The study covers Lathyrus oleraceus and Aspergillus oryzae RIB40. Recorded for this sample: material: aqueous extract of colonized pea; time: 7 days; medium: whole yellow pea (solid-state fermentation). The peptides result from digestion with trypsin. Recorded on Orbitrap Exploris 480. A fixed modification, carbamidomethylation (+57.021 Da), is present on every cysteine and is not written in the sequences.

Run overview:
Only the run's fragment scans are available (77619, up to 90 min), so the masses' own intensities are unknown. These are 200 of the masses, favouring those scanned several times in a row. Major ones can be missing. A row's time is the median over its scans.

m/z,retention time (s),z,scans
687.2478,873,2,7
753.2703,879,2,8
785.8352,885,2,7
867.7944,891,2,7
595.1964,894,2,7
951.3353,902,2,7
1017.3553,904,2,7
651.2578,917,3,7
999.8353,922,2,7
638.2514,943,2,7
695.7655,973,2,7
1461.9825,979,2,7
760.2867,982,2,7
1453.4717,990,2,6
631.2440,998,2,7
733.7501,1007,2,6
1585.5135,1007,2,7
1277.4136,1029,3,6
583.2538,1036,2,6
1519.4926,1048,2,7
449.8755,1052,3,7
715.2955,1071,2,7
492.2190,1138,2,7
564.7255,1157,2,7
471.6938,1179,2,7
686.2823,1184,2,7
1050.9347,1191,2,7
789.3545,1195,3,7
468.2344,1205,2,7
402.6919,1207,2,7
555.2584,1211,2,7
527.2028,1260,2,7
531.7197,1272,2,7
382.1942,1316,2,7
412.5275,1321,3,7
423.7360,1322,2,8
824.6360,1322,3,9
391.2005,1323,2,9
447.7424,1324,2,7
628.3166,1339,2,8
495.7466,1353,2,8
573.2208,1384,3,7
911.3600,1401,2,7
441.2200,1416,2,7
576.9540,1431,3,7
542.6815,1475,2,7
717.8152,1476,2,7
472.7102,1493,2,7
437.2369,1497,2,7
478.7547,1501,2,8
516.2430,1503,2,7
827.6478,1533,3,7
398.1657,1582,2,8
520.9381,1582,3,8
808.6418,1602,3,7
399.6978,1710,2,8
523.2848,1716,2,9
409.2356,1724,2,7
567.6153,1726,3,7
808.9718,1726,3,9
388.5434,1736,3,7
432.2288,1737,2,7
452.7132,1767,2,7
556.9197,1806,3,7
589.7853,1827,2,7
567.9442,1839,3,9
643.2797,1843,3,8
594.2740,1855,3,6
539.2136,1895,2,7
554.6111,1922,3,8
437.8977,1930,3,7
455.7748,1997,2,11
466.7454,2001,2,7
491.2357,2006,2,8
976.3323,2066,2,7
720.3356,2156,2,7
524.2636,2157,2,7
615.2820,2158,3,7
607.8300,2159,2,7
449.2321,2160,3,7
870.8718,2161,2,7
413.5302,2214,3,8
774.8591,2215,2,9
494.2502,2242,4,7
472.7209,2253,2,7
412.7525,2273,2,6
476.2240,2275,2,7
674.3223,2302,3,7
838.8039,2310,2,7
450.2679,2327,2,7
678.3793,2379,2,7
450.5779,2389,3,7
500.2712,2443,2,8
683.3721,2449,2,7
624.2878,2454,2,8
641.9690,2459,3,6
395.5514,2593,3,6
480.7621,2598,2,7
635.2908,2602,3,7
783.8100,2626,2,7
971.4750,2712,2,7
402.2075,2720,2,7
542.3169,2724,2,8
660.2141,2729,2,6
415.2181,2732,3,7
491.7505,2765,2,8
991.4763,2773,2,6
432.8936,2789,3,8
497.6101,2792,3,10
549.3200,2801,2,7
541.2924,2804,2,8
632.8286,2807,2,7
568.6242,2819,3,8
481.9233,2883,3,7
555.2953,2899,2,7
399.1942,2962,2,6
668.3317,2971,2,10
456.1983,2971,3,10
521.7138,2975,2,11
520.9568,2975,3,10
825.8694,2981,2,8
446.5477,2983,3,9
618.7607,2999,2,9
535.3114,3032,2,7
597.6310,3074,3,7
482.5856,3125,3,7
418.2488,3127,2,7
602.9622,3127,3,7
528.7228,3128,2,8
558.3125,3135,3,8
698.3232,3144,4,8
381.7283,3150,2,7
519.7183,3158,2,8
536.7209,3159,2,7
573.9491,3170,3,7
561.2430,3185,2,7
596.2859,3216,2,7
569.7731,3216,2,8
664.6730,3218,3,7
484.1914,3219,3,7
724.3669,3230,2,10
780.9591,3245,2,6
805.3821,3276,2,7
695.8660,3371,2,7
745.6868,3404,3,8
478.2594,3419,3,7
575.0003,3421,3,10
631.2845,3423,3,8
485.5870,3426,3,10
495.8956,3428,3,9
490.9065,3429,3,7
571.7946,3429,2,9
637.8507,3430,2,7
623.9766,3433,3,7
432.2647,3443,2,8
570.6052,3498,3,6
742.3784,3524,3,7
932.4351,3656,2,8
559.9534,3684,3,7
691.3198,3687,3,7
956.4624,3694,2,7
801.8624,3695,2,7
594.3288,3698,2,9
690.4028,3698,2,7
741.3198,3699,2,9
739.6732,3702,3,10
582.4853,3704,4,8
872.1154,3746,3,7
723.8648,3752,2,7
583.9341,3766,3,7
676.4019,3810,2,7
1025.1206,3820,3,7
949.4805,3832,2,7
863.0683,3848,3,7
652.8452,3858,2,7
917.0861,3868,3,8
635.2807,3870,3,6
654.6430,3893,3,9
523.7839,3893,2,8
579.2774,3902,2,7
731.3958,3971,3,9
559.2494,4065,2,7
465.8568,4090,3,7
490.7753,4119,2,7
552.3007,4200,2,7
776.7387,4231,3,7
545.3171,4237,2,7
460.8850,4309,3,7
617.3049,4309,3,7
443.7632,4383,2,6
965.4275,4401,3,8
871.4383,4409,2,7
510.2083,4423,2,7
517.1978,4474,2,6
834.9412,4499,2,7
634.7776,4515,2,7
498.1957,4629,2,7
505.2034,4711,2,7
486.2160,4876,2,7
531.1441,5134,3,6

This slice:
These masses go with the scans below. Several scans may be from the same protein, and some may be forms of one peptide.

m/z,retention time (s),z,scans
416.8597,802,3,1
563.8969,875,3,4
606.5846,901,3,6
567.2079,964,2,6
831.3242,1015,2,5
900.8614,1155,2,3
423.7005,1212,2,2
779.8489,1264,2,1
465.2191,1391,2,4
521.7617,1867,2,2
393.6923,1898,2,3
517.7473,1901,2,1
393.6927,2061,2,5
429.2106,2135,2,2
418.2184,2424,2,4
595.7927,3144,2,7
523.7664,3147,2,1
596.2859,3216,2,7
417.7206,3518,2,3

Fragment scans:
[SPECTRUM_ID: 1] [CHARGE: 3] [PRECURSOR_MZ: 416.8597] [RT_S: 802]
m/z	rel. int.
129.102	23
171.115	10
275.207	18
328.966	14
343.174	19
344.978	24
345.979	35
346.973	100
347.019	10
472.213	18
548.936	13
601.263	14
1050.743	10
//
Annotated peaks:
- 129.102: y1-18
- 275.207: y2
- 343.174: b3
- 472.213: b4
- 601.263: b5
Plausible peptides:
1. RGEEEEEDKK (confidence 90%)
Source protein: Legumin A (LEGA, P02857, Pisum sativum) (or a close relative)

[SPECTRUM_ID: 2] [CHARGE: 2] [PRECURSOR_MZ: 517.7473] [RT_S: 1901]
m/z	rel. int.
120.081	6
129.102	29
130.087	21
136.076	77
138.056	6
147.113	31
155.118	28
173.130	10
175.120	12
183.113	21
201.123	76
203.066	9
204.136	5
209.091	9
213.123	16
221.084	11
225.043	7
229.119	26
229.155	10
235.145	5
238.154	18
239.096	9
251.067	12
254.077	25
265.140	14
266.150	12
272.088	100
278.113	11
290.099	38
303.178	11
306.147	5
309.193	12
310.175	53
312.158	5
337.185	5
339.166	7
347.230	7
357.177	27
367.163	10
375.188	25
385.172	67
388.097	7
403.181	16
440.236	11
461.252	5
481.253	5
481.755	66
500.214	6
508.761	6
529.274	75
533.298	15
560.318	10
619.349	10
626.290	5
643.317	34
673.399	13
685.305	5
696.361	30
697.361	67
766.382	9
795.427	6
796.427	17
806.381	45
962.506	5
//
Annotated peaks:
- 136.076: Imm-Y
- 175.120: y1
- 201.123: a2
- 229.119: b2
- 265.140: y5^2
- 303.178: y3
- 529.274: y5
- 626.290: y6-17
- 643.317: y6
- 806.381: y7
Plausible peptides:
1. DIYNPEAGR (confidence 99%)
Source protein: Legumin A (LEGA, P02857, Pisum sativum) (or a close relative)

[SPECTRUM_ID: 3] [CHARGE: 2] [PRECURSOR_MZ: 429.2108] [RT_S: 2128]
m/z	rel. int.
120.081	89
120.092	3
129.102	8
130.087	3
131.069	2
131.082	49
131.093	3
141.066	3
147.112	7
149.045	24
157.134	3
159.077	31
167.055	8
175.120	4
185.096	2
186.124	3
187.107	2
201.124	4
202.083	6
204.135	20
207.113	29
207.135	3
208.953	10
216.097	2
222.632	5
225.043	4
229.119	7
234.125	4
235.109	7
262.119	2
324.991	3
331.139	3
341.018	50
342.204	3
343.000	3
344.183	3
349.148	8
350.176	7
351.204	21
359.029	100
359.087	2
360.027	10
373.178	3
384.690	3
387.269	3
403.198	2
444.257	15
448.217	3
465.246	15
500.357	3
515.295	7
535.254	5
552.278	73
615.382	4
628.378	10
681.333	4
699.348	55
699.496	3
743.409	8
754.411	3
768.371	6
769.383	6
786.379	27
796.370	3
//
Annotated peaks:
- 120.081: Imm-F
- 129.102: y1-18
- 130.087: y1-17
- 131.082: a2
- 141.066: b2-18
- 147.112: y1
- 159.077: b2
- 186.124: y2-18
- 187.107: y2-17
- 202.083: int. SN
- 204.135: y2
- 207.113: int. SF-28
- 234.125: int. NF-28
- 235.109: int. SF
- 262.119: int. NF
- 331.139: int. FSN-18
- 349.148: int. FSN
- 350.176: y6^2
- 351.204: y3
- 384.690: y7-18^2
- 448.217: y4-17
- 465.246: y4
- 535.254: y5-17
- 552.278: y5
- 681.333: y6-18
- 699.348: y6
- 768.371: y7-18
- 786.379: y7
Plausible peptides:
1. ASFSNFGK (confidence 99%)
Source protein: Alkaline protease 1 (alp1, P12547)

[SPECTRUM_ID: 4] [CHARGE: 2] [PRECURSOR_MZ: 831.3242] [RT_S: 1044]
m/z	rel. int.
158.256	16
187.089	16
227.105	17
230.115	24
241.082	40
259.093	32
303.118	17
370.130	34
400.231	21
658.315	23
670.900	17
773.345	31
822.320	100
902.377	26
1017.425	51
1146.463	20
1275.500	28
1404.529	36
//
Annotated peaks:
- 227.105: y2-17
- 230.115: a2
- 241.082: b2-17
- 259.093: int. EE
- 370.130: b3-17
- 400.231: y3
- 658.315: y5
- 773.345: y6
- 822.320: precursor-18^2
- 902.377: y7
- 1017.425: y8
- 1146.463: y9
- 1275.500: y10
- 1404.529: y11
Plausible peptides:
1. QEEEEDEDEERQP (confidence 99%)
Source protein: Legumin A (LEGA, P02857, Pisum sativum) (or a close relative)

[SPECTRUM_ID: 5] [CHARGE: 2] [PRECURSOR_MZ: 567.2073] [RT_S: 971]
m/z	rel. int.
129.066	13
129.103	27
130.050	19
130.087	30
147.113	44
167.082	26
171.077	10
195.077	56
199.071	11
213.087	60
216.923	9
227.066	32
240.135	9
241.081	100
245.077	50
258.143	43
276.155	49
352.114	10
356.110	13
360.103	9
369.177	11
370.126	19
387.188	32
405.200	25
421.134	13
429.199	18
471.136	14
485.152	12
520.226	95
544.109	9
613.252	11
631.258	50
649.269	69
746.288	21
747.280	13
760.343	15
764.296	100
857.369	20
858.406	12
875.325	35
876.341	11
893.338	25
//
Annotated peaks:
- 129.103: y1-18
- 130.087: y1-17
- 147.113: y1
- 213.087: a2
- 227.066: int. ED-18
- 241.081: b2
- 245.077: int. ED
- 258.143: y2-18
- 276.155: y2
- 352.114: b3-18
- 360.103: int. DED
- 370.126: b3
- 387.188: y3-18
- 405.200: y3
- 485.152: b4
- 520.226: y4
- 631.258: y5-18
- 649.269: y5
- 746.288: y6-18
- 764.296: y6
- 875.325: y7-18
- 893.338: y7
Plausible peptides:
1. [Gln->pyro-Glu]-QEEDEDEEK (confidence 99%)
Source protein: Legumin A (LEGA, P02857, Pisum sativum)

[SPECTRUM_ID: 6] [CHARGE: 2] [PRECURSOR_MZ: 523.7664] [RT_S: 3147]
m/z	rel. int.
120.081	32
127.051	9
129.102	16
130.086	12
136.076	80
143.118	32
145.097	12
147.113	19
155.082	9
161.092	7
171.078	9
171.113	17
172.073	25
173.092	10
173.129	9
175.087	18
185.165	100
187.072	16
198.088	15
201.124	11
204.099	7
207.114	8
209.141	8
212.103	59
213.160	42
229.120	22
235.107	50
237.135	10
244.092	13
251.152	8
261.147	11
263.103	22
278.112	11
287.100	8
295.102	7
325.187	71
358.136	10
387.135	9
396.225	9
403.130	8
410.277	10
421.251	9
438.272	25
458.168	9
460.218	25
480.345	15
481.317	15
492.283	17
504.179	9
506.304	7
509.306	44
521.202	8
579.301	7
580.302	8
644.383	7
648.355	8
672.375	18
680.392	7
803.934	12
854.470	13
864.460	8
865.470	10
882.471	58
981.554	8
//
Annotated peaks:
- 136.076: Imm-Y
- 187.072: y2-17
- 204.099: y2
- 212.103: b2
- 244.092: y3-17
- 325.187: b3
- 358.136: y4-17
- 410.277: a4
- 421.251: b4-17
- 438.272: b4
- 481.317: a5
- 492.283: b5-17
- 509.306: b5
- 521.202: y5-17
- 672.375: b6
Plausible peptides:
1. PNLLAYNGNA (confidence 99%)
Source protein: Alkaline protease 1 (alp1, P12547)

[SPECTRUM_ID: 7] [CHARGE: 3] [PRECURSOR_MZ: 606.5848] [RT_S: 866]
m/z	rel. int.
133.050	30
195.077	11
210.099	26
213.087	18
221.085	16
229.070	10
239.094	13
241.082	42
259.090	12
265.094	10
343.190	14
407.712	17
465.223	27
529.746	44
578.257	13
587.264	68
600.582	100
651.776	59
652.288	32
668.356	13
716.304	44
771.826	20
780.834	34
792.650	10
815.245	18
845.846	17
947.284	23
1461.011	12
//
Annotated peaks:
- 241.082: b2-17
- 343.190: y5^2
- 407.712: y6^2
- 465.223: y7^2
- 529.746: y8^2
- 578.257: y9-18^2
- 587.264: y9^2
- 600.582: precursor-18^3
- 651.776: y10^2
- 668.356: y5-17
- 716.304: y11^2
- 771.826: y12-18^2
- 780.834: y12^2
Plausible peptides:
1. QEEEEDEDEERQPR (confidence 99%)
Source protein: Legumin A (LEGA, P02857, Pisum sativum) (or a close relative)

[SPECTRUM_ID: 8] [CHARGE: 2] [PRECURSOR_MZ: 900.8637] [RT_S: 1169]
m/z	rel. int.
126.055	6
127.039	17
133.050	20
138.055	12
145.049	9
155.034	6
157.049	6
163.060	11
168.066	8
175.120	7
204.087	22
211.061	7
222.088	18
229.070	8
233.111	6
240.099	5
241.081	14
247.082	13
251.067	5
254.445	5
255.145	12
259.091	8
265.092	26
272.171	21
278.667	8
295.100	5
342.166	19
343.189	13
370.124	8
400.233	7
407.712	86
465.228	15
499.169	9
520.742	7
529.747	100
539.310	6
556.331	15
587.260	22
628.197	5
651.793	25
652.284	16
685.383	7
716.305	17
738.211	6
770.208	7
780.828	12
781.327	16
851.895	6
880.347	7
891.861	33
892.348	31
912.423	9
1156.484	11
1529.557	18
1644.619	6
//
Relative to scan 7, this peptide measures about 17.02 Da lighter. Recurring here: that scan's y7^2, y8^2, y9^2, y11^2 and y12^2.
Annotated peaks:
- 175.120: y1
- 241.081: b2
- 255.145: y2-17
- 259.091: int. EE
- 272.171: y2
- 370.124: b3
- 400.233: y3
- 465.228: y7^2
- 499.169: b4
- 520.742: y8-18^2
- 529.747: y8^2
- 539.310: y4-17
- 556.331: y4
- 587.260: y9^2
- 651.793: y10^2
- 685.383: y5
- 716.305: y11^2
- 780.828: y12^2
- 781.327: y12^2 13C
- 891.861: precursor-18^2
- 892.348: precursor-17^2
- 912.423: y7-17
- 1156.484: y9-17
- 1529.557: b12
Plausible peptides:
1. [Gln->pyro-Glu]-QEEEEDEDEERQPR (confidence 99%)
Source protein: Legumin A (LEGA, P02857, Pisum sativum) (or a close relative)

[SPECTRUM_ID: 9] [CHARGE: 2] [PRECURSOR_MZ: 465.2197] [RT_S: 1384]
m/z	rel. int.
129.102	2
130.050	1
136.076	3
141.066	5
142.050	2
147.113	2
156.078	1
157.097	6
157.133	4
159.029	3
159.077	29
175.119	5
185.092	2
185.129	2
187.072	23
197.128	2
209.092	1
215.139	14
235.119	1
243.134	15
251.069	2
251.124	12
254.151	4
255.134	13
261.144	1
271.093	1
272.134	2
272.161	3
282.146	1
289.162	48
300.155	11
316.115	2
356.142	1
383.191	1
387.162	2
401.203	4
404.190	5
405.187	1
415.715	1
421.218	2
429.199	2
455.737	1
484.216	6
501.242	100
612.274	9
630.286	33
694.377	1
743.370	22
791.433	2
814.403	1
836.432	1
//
Annotated peaks:
- 157.133: int. AL-28
- 159.077: a2
- 175.119: y1
- 185.129: int. AL
- 187.072: b2
- 215.139: int. LE-28
- 243.134: int. LE
- 251.124: y4^2
- 272.134: y2-17
- 272.161: a3
- 282.146: b3-18
- 289.162: y2
- 300.155: b3
- 387.162: y3-17
- 401.203: a4
- 404.190: y3
- 429.199: b4
- 484.216: y4-17
- 501.242: y4
- 612.274: y5-18
- 630.286: y5
- 743.370: y6
- 814.403: y7
Plausible peptides:
1. DALEPDNR (confidence 99%)
Source protein: Legumin A (LEGA, P02857, Pisum sativum)

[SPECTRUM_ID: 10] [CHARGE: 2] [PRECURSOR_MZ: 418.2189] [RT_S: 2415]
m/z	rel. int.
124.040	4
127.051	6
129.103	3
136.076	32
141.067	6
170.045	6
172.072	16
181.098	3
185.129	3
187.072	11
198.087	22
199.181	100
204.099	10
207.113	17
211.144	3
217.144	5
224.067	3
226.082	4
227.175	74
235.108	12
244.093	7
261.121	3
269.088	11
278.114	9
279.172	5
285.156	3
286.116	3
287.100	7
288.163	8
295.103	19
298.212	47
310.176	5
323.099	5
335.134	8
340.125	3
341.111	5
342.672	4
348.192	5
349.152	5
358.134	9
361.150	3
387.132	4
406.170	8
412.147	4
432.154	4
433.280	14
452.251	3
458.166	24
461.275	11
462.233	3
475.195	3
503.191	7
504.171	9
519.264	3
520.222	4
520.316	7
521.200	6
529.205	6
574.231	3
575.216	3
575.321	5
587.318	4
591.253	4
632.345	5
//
Relative to scan 6, the neutral mass is about 211.09 Da lighter. The peaks in common include that scan's y2. Moved by the same mass: scan 6's b4 to 227.175 (b2 here), b5 to 298.212 (b3 here), b6 to 461.275 (b4 here).
Annotated peaks:
- 136.076: Imm-Y
- 172.072: int. NG
- 185.129: int. LA
- 187.072: y2-17
- 199.181: a2
- 204.099: y2
- 207.113: int. AY-28
- 227.175: b2
- 235.108: int. AY
- 244.093: y3-17
- 261.121: y3
- 278.114: int. YN
- 286.116: int. NGN
- 298.212: b3
- 335.134: int. YNG
- 348.192: int. LAY
- 349.152: int. AYN
- 358.134: y4-17
- 433.280: a4
- 461.275: b4
- 462.233: int. LAYN
- 521.200: y5-17
- 575.321: b5
- 632.345: b6
Plausible peptides:
1. LLAYNGNA (confidence 95%)
Source protein: Alkaline protease 1 (alp1, P12547)

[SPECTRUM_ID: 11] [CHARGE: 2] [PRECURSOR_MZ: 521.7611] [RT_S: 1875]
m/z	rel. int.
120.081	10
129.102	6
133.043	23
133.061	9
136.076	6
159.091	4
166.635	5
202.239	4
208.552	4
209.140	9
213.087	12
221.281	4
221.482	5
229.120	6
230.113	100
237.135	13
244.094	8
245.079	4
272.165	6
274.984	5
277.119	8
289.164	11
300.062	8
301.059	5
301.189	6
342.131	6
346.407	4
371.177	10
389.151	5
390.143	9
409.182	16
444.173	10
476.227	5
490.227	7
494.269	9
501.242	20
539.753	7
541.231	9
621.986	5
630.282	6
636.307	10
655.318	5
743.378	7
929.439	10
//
Against scan 9, this peptide measures about 113.08 Da heavier. The peaks in common include that scan's y2, y4, y5 and y6.
Annotated peaks:
- 229.120: b2
- 272.165: a3
- 289.164: y2
- 501.242: y4
- 630.282: y5
- 743.378: y6
- 929.439: y8
Plausible peptides:
1. LDALEPDNR (confidence 99%)
Source protein: Legumin A (LEGA, P02857, Pisum sativum)

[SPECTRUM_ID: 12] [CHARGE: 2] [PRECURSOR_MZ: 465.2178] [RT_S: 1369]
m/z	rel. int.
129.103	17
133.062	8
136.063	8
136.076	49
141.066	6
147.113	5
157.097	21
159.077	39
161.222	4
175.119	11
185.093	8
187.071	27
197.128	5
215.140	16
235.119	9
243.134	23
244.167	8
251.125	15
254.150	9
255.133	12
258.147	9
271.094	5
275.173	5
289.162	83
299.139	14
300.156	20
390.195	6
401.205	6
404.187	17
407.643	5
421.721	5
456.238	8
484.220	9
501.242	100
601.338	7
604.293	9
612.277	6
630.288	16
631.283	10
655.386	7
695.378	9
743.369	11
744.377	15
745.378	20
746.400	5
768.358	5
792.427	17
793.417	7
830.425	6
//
Same precursor as scan 9 and at about the same time. Shared peaks include that scan's b3, y1, y2, y3, y4, y4^2, y5 and y6.
Annotated peaks:
- 159.077: a2
- 175.119: y1
- 187.071: b2
- 215.140: int. LE-28
- 243.134: int. LE
- 251.125: y4^2
- 289.162: y2
- 300.156: b3
- 404.187: y3
- 484.220: y4-17
- 501.242: y4
- 612.277: y5-18
- 630.288: y5
- 743.369: y6
Plausible peptides:
1. DALEPDNR (confidence 99%)
Source protein: Legumin A (LEGA, P02857, Pisum sativum)

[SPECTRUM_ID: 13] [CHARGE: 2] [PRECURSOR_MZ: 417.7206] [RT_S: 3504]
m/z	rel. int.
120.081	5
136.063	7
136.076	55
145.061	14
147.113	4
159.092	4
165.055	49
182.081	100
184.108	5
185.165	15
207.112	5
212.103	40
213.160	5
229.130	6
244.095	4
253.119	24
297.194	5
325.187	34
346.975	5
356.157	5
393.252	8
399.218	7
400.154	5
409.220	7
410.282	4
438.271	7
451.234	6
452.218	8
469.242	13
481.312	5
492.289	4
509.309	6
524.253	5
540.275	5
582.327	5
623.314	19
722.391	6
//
Annotated peaks:
- 136.076: Imm-Y
- 145.061: b2
- 182.081: y1
- 184.108: int. PN-28
- 212.103: int. PN
- 253.119: y2
- 325.187: int. PNL
- 356.157: b4
- 438.271: int. PNLL
- 451.234: b5-18
- 452.218: b5-17
- 469.242: b5
- 509.309: int. PNLLA
- 582.327: b6
Plausible peptides:
1. GSPNLLAY (confidence 99%)
Source protein: Alkaline protease 1 (alp1, P12547)

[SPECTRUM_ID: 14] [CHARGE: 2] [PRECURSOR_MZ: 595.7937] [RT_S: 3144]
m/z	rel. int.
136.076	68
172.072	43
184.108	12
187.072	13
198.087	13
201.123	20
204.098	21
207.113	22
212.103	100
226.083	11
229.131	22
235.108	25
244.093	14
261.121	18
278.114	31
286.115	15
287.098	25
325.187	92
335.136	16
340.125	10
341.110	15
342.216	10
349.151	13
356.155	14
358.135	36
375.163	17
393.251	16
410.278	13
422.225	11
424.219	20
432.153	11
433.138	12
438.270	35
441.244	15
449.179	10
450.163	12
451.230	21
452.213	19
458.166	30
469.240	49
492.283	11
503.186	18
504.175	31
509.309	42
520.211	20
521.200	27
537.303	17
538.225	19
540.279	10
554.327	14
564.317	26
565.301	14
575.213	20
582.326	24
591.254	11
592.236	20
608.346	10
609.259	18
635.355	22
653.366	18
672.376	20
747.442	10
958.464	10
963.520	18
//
Compared with scan 6, this peptide measures about 144.05 Da heavier. The peaks in common include scan 6's y2. Shifted by that mass: that scan's b2 to 356.155 (b4 here), b3 to 469.240 (b5 here), b4 to 582.326 (b6 here), b5 to 653.366 (b7 here).
Annotated peaks:
- 136.076: Imm-Y
- 187.072: y2-17
- 204.098: y2
- 244.093: y3-17
- 261.121: y3
- 286.115: int. NGN
- 325.187: int. PNL
- 335.136: int. YNG
- 349.151: int. AYN
- 356.155: b4
- 358.135: y4-17
- 375.163: y4
- 438.270: int. PNLL
- 441.244: a5
- 449.179: int. YNGN
- 451.230: b5-18
- 452.213: b5-17
- 469.240: b5
- 509.309: int. PNLLA
- 521.200: y5-17
- 538.225: y5
- 554.327: a6
- 564.317: b6-18
- 565.301: b6-17
- 582.326: b6
- 592.236: y6-17
- 609.259: y6
- 635.355: b7-18
- 653.366: b7
Plausible peptides:
1. GSPNLLAYNGNA (confidence 99%)
Source protein: Alkaline protease 1 (alp1, P12547)

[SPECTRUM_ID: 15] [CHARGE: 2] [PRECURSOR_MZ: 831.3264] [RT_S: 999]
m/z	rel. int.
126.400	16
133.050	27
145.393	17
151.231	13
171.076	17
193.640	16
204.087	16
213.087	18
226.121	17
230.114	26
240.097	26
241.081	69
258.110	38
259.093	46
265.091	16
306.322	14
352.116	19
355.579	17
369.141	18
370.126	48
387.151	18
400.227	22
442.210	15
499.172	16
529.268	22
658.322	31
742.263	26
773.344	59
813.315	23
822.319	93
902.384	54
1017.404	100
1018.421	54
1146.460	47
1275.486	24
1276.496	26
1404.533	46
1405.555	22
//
Same precursor as scan 4. The peaks in common include that scan's y3, y5, y6, y7, y8, y9, y10 and y11.
Annotated peaks:
- 230.114: a2
- 240.097: b2-18
- 241.081: b2-17
- 258.110: b2
- 259.093: int. EE
- 369.141: b3-18
- 370.126: b3-17
- 387.151: b3
- 400.227: y3
- 499.172: b4-17
- 529.268: y4
- 658.322: y5
- 742.263: b6-18
- 773.344: y6
- 822.319: precursor-18^2
- 902.384: y7
- 1017.404: y8
- 1146.460: y9
- 1275.486: y10
- 1276.496: y10 13C
- 1404.533: y11
Plausible peptides:
1. QEEEEDEDEERQP (confidence 99%)
Source protein: Legumin A (LEGA, P02857, Pisum sativum) (or a close relative)

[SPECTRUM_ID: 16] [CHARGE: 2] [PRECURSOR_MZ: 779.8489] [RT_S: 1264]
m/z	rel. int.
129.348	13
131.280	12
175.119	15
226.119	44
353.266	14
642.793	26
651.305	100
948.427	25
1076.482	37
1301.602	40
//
Annotated peaks:
- 175.119: y1
- 226.119: int. QP
- 642.793: y10-17^2
- 651.305: y10^2
- 948.427: y7
- 1076.482: y8
- 1301.602: y10
Plausible peptides:
1. EQPQQNECQLER (confidence 90%)
Source protein: Legumin A (LEGA, P02857, Pisum sativum)

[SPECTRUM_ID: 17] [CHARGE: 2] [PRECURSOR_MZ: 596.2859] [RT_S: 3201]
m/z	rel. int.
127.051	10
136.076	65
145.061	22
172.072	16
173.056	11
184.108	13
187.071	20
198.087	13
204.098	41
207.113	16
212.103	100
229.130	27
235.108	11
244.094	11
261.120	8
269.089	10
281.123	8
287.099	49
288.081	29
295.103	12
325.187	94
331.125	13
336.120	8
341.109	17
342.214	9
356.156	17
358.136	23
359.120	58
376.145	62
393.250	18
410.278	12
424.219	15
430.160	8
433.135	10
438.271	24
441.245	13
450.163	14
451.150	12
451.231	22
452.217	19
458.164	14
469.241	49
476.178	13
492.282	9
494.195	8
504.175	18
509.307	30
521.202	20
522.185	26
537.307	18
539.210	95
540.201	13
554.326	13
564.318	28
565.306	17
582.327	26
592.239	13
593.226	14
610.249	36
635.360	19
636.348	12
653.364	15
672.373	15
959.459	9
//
Against scan 14, the neutral mass is about 0.98 Da heavier. The peaks in common include scan 14's b4, b5, b6, b7, y2 and y3. Moved by the same mass: that scan's y4 to 376.145, y5 to 539.210, y6 to 610.249.
Annotated peaks:
- 127.051: b2-18
- 136.076: Imm-Y
- 145.061: b2
- 172.072: int. GN
- 173.056: int. N[Deamidated]G
- 184.108: int. PN-28
- 187.071: y2-17
- 204.098: y2
- 207.113: int. AY-28
- 212.103: int. PN
- 235.108: int. AY
- 244.094: y3-17
- 261.120: y3
- 287.099: int. N[Deamidated]GN
- 325.187: int. PNL
- 336.120: int. YN[Deamidated]G
- 356.156: b4
- 358.136: y4-18
- 359.120: y4-17
- 376.145: y4
- 438.271: int. PNLL
- 441.245: a5
- 450.163: int. YN[Deamidated]GN
- 451.231: b5-18
- 452.217: b5-17
- 469.241: b5
- 509.307: int. PNLLA
- 522.185: y5-17
- 539.210: y5
- 554.326: a6
- 564.318: b6-18
- 582.327: b6
- 593.226: y6-17
- 610.249: y6
- 653.364: b7
- 672.373: int. PNLLAY
Plausible peptides:
1. GSPNLLAYN[Deamidated]GNA (confidence 98%)
Source protein: Alkaline protease 1 (alp1, P12547)

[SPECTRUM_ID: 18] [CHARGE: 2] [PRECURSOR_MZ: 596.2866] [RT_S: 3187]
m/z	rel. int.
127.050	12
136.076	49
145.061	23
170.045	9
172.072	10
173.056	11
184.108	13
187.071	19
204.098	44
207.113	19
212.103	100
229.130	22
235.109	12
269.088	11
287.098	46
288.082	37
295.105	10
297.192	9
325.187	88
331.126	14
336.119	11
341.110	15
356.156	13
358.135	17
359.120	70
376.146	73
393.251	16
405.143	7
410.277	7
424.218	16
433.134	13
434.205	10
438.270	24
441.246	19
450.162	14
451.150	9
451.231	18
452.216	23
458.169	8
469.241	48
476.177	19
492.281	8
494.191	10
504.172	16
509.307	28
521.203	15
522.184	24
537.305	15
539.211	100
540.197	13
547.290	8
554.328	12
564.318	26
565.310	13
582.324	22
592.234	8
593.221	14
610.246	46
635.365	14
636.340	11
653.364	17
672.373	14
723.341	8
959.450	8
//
Same precursor as scan 17 and at about the same time. Recurring here: scan 17's b4, b5, b6, b7, y2, y4, y5 and y6.
Annotated peaks:
- 127.050: b2-18
- 136.076: Imm-Y
- 145.061: b2
- 172.072: int. GN
- 173.056: int. N[Deamidated]G
- 184.108: int. PN-28
- 187.071: y2-17
- 204.098: y2
- 207.113: int. AY-28
- 212.103: int. PN
- 235.109: int. AY
- 287.098: int. N[Deamidated]GN
- 325.187: int. PNL
- 336.119: int. YN[Deamidated]G
- 356.156: b4
- 358.135: y4-18
- 359.120: y4-17
- 376.146: y4
- 438.270: int. PNLL
- 441.246: a5
- 450.162: int. YN[Deamidated]GN
- 451.231: b5-18
- 452.216: b5-17
- 469.241: b5
- 509.307: int. PNLLA
- 522.184: y5-17
- 539.211: y5
- 554.328: a6
- 564.318: b6-18
- 582.324: b6
- 593.221: y6-17
- 610.246: y6
- 636.340: b7-17
- 653.364: b7
- 672.373: int. PNLLAY
Plausible peptides:
1. GSPNLLAYN[Deamidated]GNA (confidence 90%)
Source protein: Alkaline protease 1 (alp1, P12547)

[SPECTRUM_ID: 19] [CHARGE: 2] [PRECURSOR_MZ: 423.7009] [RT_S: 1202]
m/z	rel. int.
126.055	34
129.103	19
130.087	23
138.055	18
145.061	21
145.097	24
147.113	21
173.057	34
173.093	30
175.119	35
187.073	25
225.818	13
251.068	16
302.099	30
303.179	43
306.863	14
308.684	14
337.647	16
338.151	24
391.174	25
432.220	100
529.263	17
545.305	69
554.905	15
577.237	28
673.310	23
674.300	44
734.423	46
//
Annotated peaks:
- 145.061: a2
- 173.057: b2
- 175.119: y1
- 187.073: int. GE
- 302.099: b3
- 303.179: y3
- 432.220: y4
- 545.305: y5
Plausible peptides:
1. DGELEAGR (confidence 99%)
Source protein: Legumin A (LEGA, P02857, Pisum sativum) (or a close relative)

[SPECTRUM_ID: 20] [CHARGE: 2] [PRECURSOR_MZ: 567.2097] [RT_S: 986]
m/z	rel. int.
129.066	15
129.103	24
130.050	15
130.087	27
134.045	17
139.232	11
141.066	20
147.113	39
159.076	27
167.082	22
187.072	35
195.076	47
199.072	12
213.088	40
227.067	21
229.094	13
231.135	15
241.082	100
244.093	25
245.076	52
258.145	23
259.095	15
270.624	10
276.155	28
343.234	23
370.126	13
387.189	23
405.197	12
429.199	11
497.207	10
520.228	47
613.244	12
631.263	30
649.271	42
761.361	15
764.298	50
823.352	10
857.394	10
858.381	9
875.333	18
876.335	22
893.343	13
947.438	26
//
Same precursor as scan 5 and at about the same time. Shared peaks include scan 5's b3, y1, y2, y3, y4, y5, y6 and y7.
Annotated peaks:
- 129.103: y1-18
- 130.087: y1-17
- 147.113: y1
- 213.088: a2
- 227.067: int. ED-18
- 241.082: b2
- 245.076: int. ED
- 258.145: y2-18
- 259.095: int. EE
- 276.155: y2
- 370.126: b3
- 387.189: y3-18
- 405.197: y3
- 520.228: y4
- 631.263: y5-18
- 649.271: y5
- 764.298: y6
- 875.333: y7-18
- 893.343: y7
Plausible peptides:
1. [Gln->pyro-Glu]-QEEDEDEEK (confidence 99%)
Source protein: Legumin A (LEGA, P02857, Pisum sativum)

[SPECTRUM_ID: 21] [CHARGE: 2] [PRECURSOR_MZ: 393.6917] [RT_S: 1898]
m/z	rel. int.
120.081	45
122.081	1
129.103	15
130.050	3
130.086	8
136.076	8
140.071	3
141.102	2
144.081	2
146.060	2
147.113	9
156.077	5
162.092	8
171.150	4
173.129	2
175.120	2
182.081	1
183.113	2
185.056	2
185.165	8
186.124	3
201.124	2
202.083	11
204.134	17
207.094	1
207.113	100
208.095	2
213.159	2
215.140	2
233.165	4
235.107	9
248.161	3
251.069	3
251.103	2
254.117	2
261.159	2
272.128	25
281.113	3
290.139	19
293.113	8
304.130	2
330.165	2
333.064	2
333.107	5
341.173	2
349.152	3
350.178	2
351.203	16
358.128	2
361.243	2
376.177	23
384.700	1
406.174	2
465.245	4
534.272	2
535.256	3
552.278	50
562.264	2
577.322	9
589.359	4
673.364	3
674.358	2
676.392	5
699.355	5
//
Relative to scan 3, this peptide measures about 71.04 Da lighter. Recurring here: that scan's y1, y2, y3, y4, y5 and y6^2.
Annotated peaks:
- 120.081: Imm-F
- 129.103: y1-18
- 130.086: y1-17
- 147.113: y1
- 186.124: y2-18
- 202.083: int. SN
- 204.134: y2
- 207.113: a2
- 235.107: b2
- 304.130: b3-18
- 341.173: y6-18^2
- 349.152: int. FSN
- 350.178: y6^2
- 351.203: y3
- 406.174: int. SNFG
- 465.245: y4
- 534.272: y5-18
- 535.256: y5-17
- 552.278: y5
Plausible peptides:
1. SFSNFGK (confidence 99%)
Source protein: Alkaline protease 1 (alp1, P12547)

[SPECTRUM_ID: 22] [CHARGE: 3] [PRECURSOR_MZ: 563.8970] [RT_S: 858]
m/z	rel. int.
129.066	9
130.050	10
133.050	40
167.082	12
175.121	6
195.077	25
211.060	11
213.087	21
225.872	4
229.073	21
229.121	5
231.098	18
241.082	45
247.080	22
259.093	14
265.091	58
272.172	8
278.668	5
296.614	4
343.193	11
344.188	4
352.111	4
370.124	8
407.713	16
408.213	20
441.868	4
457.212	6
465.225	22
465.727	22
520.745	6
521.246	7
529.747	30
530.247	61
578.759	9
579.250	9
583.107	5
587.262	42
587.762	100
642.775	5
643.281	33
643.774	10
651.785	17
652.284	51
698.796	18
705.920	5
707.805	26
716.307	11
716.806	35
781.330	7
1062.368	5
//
Compared with scan 7, this peptide measures about 128.06 Da lighter. Recurring here: scan 7's y5^2, y6^2, y7^2, y8^2, y9^2, y10^2 and y11^2.
Annotated peaks:
- 175.121: y1
- 231.098: a2
- 241.082: b2-18
- 259.093: b2
- 272.172: y2
- 278.668: y4^2
- 343.193: y5^2
- 370.124: b3-18
- 407.713: y6^2
- 465.225: y7^2
- 465.727: y7^2 13C
- 520.745: y8-18^2
- 529.747: y8^2
- 587.262: y9^2
- 642.775: y10-18^2
- 651.785: y10^2
- 716.307: y11^2
Plausible peptides:
1. EEEEDEDEERQPR (confidence 99%)
Source protein: Legumin A (LEGA, P02857, Pisum sativum) (or a close relative)

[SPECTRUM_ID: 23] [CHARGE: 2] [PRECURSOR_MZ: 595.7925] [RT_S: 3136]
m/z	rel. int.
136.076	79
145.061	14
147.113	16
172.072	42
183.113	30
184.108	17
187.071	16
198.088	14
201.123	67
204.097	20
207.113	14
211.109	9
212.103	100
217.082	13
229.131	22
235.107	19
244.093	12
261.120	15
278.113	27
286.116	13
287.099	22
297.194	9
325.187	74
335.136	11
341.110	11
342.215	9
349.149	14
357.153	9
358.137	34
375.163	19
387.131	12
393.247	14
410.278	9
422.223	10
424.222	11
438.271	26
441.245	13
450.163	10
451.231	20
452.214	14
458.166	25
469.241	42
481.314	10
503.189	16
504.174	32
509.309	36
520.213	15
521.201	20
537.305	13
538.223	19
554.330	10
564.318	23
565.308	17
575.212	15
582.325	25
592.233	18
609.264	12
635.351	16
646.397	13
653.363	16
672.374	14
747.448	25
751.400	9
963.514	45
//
Same precursor as scan 14 and at about the same time. The peaks in common include that scan's b5, b6, b7, y2, y3, y4, y5 and y6.
Annotated peaks:
- 136.076: Imm-Y
- 145.061: b2
- 187.071: y2-17
- 204.097: y2
- 244.093: y3-17
- 261.120: y3
- 286.116: int. NGN
- 325.187: int. PNL
- 335.136: int. YNG
- 349.149: int. AYN
- 357.153: y4-18
- 358.137: y4-17
- 375.163: y4
- 438.271: int. PNLL
- 441.245: a5
- 451.231: b5-18
- 452.214: b5-17
- 469.241: b5
- 509.309: int. PNLLA
- 521.201: y5-17
- 538.223: y5
- 554.330: a6
- 564.318: b6-18
- 582.325: b6
- 592.233: y6-17
- 609.264: y6
- 635.351: b7-18
- 653.363: b7
- 672.374: int. PNLLAY
Plausible peptides:
1. GSPNLLAYNGNA (confidence 99%)
Source protein: Alkaline protease 1 (alp1, P12547)

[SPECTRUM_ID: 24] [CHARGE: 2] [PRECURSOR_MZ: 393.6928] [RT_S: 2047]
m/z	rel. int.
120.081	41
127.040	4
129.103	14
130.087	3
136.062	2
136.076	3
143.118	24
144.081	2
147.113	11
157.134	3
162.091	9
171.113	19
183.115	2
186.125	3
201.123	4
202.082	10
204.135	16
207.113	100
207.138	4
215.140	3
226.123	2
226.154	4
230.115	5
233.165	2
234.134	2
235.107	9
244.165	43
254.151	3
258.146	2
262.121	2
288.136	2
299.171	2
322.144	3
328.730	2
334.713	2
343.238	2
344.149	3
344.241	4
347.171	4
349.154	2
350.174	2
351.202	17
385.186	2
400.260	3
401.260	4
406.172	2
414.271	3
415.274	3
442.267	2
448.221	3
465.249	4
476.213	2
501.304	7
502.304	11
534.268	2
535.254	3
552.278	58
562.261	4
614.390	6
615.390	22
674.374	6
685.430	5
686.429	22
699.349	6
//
The same precursor as scan 21, but 2 min later. The peaks in common include that scan's b2, y1, y2, y3, y4, y5 and y6^2.
Annotated peaks:
- 120.081: Imm-F
- 129.103: y1-18
- 130.087: y1-17
- 147.113: y1
- 186.125: y2-18
- 202.082: int. SN
- 204.135: y2
- 207.113: a2
- 235.107: b2
- 262.121: int. NF
- 322.144: b3
- 349.154: int. FSN
- 350.174: y6^2
- 351.202: y3
- 385.186: precursor-17^2
- 406.172: int. SNFG
- 448.221: y4-17
- 465.249: y4
- 534.268: y5-18
- 535.254: y5-17
- 552.278: y5
- 699.349: y6
Plausible peptides:
1. SFSNFGK (confidence 99%)
Source protein: Alkaline protease 1 (alp1, P12547)

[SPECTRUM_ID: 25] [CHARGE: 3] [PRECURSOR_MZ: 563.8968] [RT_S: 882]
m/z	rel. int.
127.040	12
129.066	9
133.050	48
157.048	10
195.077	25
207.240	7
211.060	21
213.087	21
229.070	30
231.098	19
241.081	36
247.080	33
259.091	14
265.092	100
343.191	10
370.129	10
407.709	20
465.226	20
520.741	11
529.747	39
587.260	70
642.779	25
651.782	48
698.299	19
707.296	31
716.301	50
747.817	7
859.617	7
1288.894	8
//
Same precursor as scan 22 and at about the same time. The peaks in common include that scan's b2, y5^2, y6^2, y7^2, y8^2, y9^2, y10^2 and y11^2.
Annotated peaks:
- 231.098: a2
- 241.081: b2-18
- 259.091: b2
- 343.191: y5^2
- 370.129: b3-18
- 407.709: y6^2
- 465.226: y7^2
- 520.741: y8-18^2
- 529.747: y8^2
- 587.260: y9^2
- 642.779: y10-18^2
- 651.782: y10^2
- 707.296: y11-18^2
- 716.301: y11^2
Plausible peptides:
1. EEEEDEDEERQPR (confidence 99%)
Source protein: Legumin A (LEGA, P02857, Pisum sativum) (or a close relative)

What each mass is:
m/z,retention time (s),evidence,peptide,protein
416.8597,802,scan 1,RGEEEEEDKK,LEGA (or a close relative)
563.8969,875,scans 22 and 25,EEEEDEDEERQPR,LEGA (or a close relative)
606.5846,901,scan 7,QEEEEDEDEERQPR,LEGA (or a close relative)
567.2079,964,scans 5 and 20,[Gln->pyro-Glu]-QEEDEDEEK,LEGA
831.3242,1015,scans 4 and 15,QEEEEDEDEERQP,LEGA (or a close relative)
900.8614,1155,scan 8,[Gln->pyro-Glu]-QEEEEDEDEERQPR,LEGA (or a close relative)
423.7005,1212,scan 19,DGELEAGR,LEGA (or a close relative)
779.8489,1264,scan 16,EQPQQNECQLER,LEGA
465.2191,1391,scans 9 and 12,DALEPDNR,LEGA
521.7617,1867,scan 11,LDALEPDNR,LEGA
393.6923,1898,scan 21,SFSNFGK,alp1
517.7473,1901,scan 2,DIYNPEAGR,LEGA (or a close relative)
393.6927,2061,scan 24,SFSNFGK,alp1
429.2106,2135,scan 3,ASFSNFGK,alp1
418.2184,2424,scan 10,LLAYNGNA,alp1
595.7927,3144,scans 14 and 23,GSPNLLAYNGNA,alp1
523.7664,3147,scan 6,PNLLAYNGNA,alp1
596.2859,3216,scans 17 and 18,GSPNLLAYN[Deamidated]GNA,alp1
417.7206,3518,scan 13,GSPNLLAY,alp1

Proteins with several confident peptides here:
- Scans 1, 2, 4, 5, 7, 8, 9, 11, 12, 15, 16, 19, 20, 22 and 25: 10 peptides of Legumin A (LEGA, P02857, Pisum sativum). These scans cover residues 24-44, 271-279, 289-302, 307-316, 354-362 and 425-432 of its 517 residues. 6 of the peptides could also come from a close relative.
- Scans 3, 6, 10, 13, 14, 17, 18, 21, 23 and 24: 6 peptides of Alkaline protease 1 (alp1, P12547). These scans cover residues 313-320 and 392-403 of its 403 residues.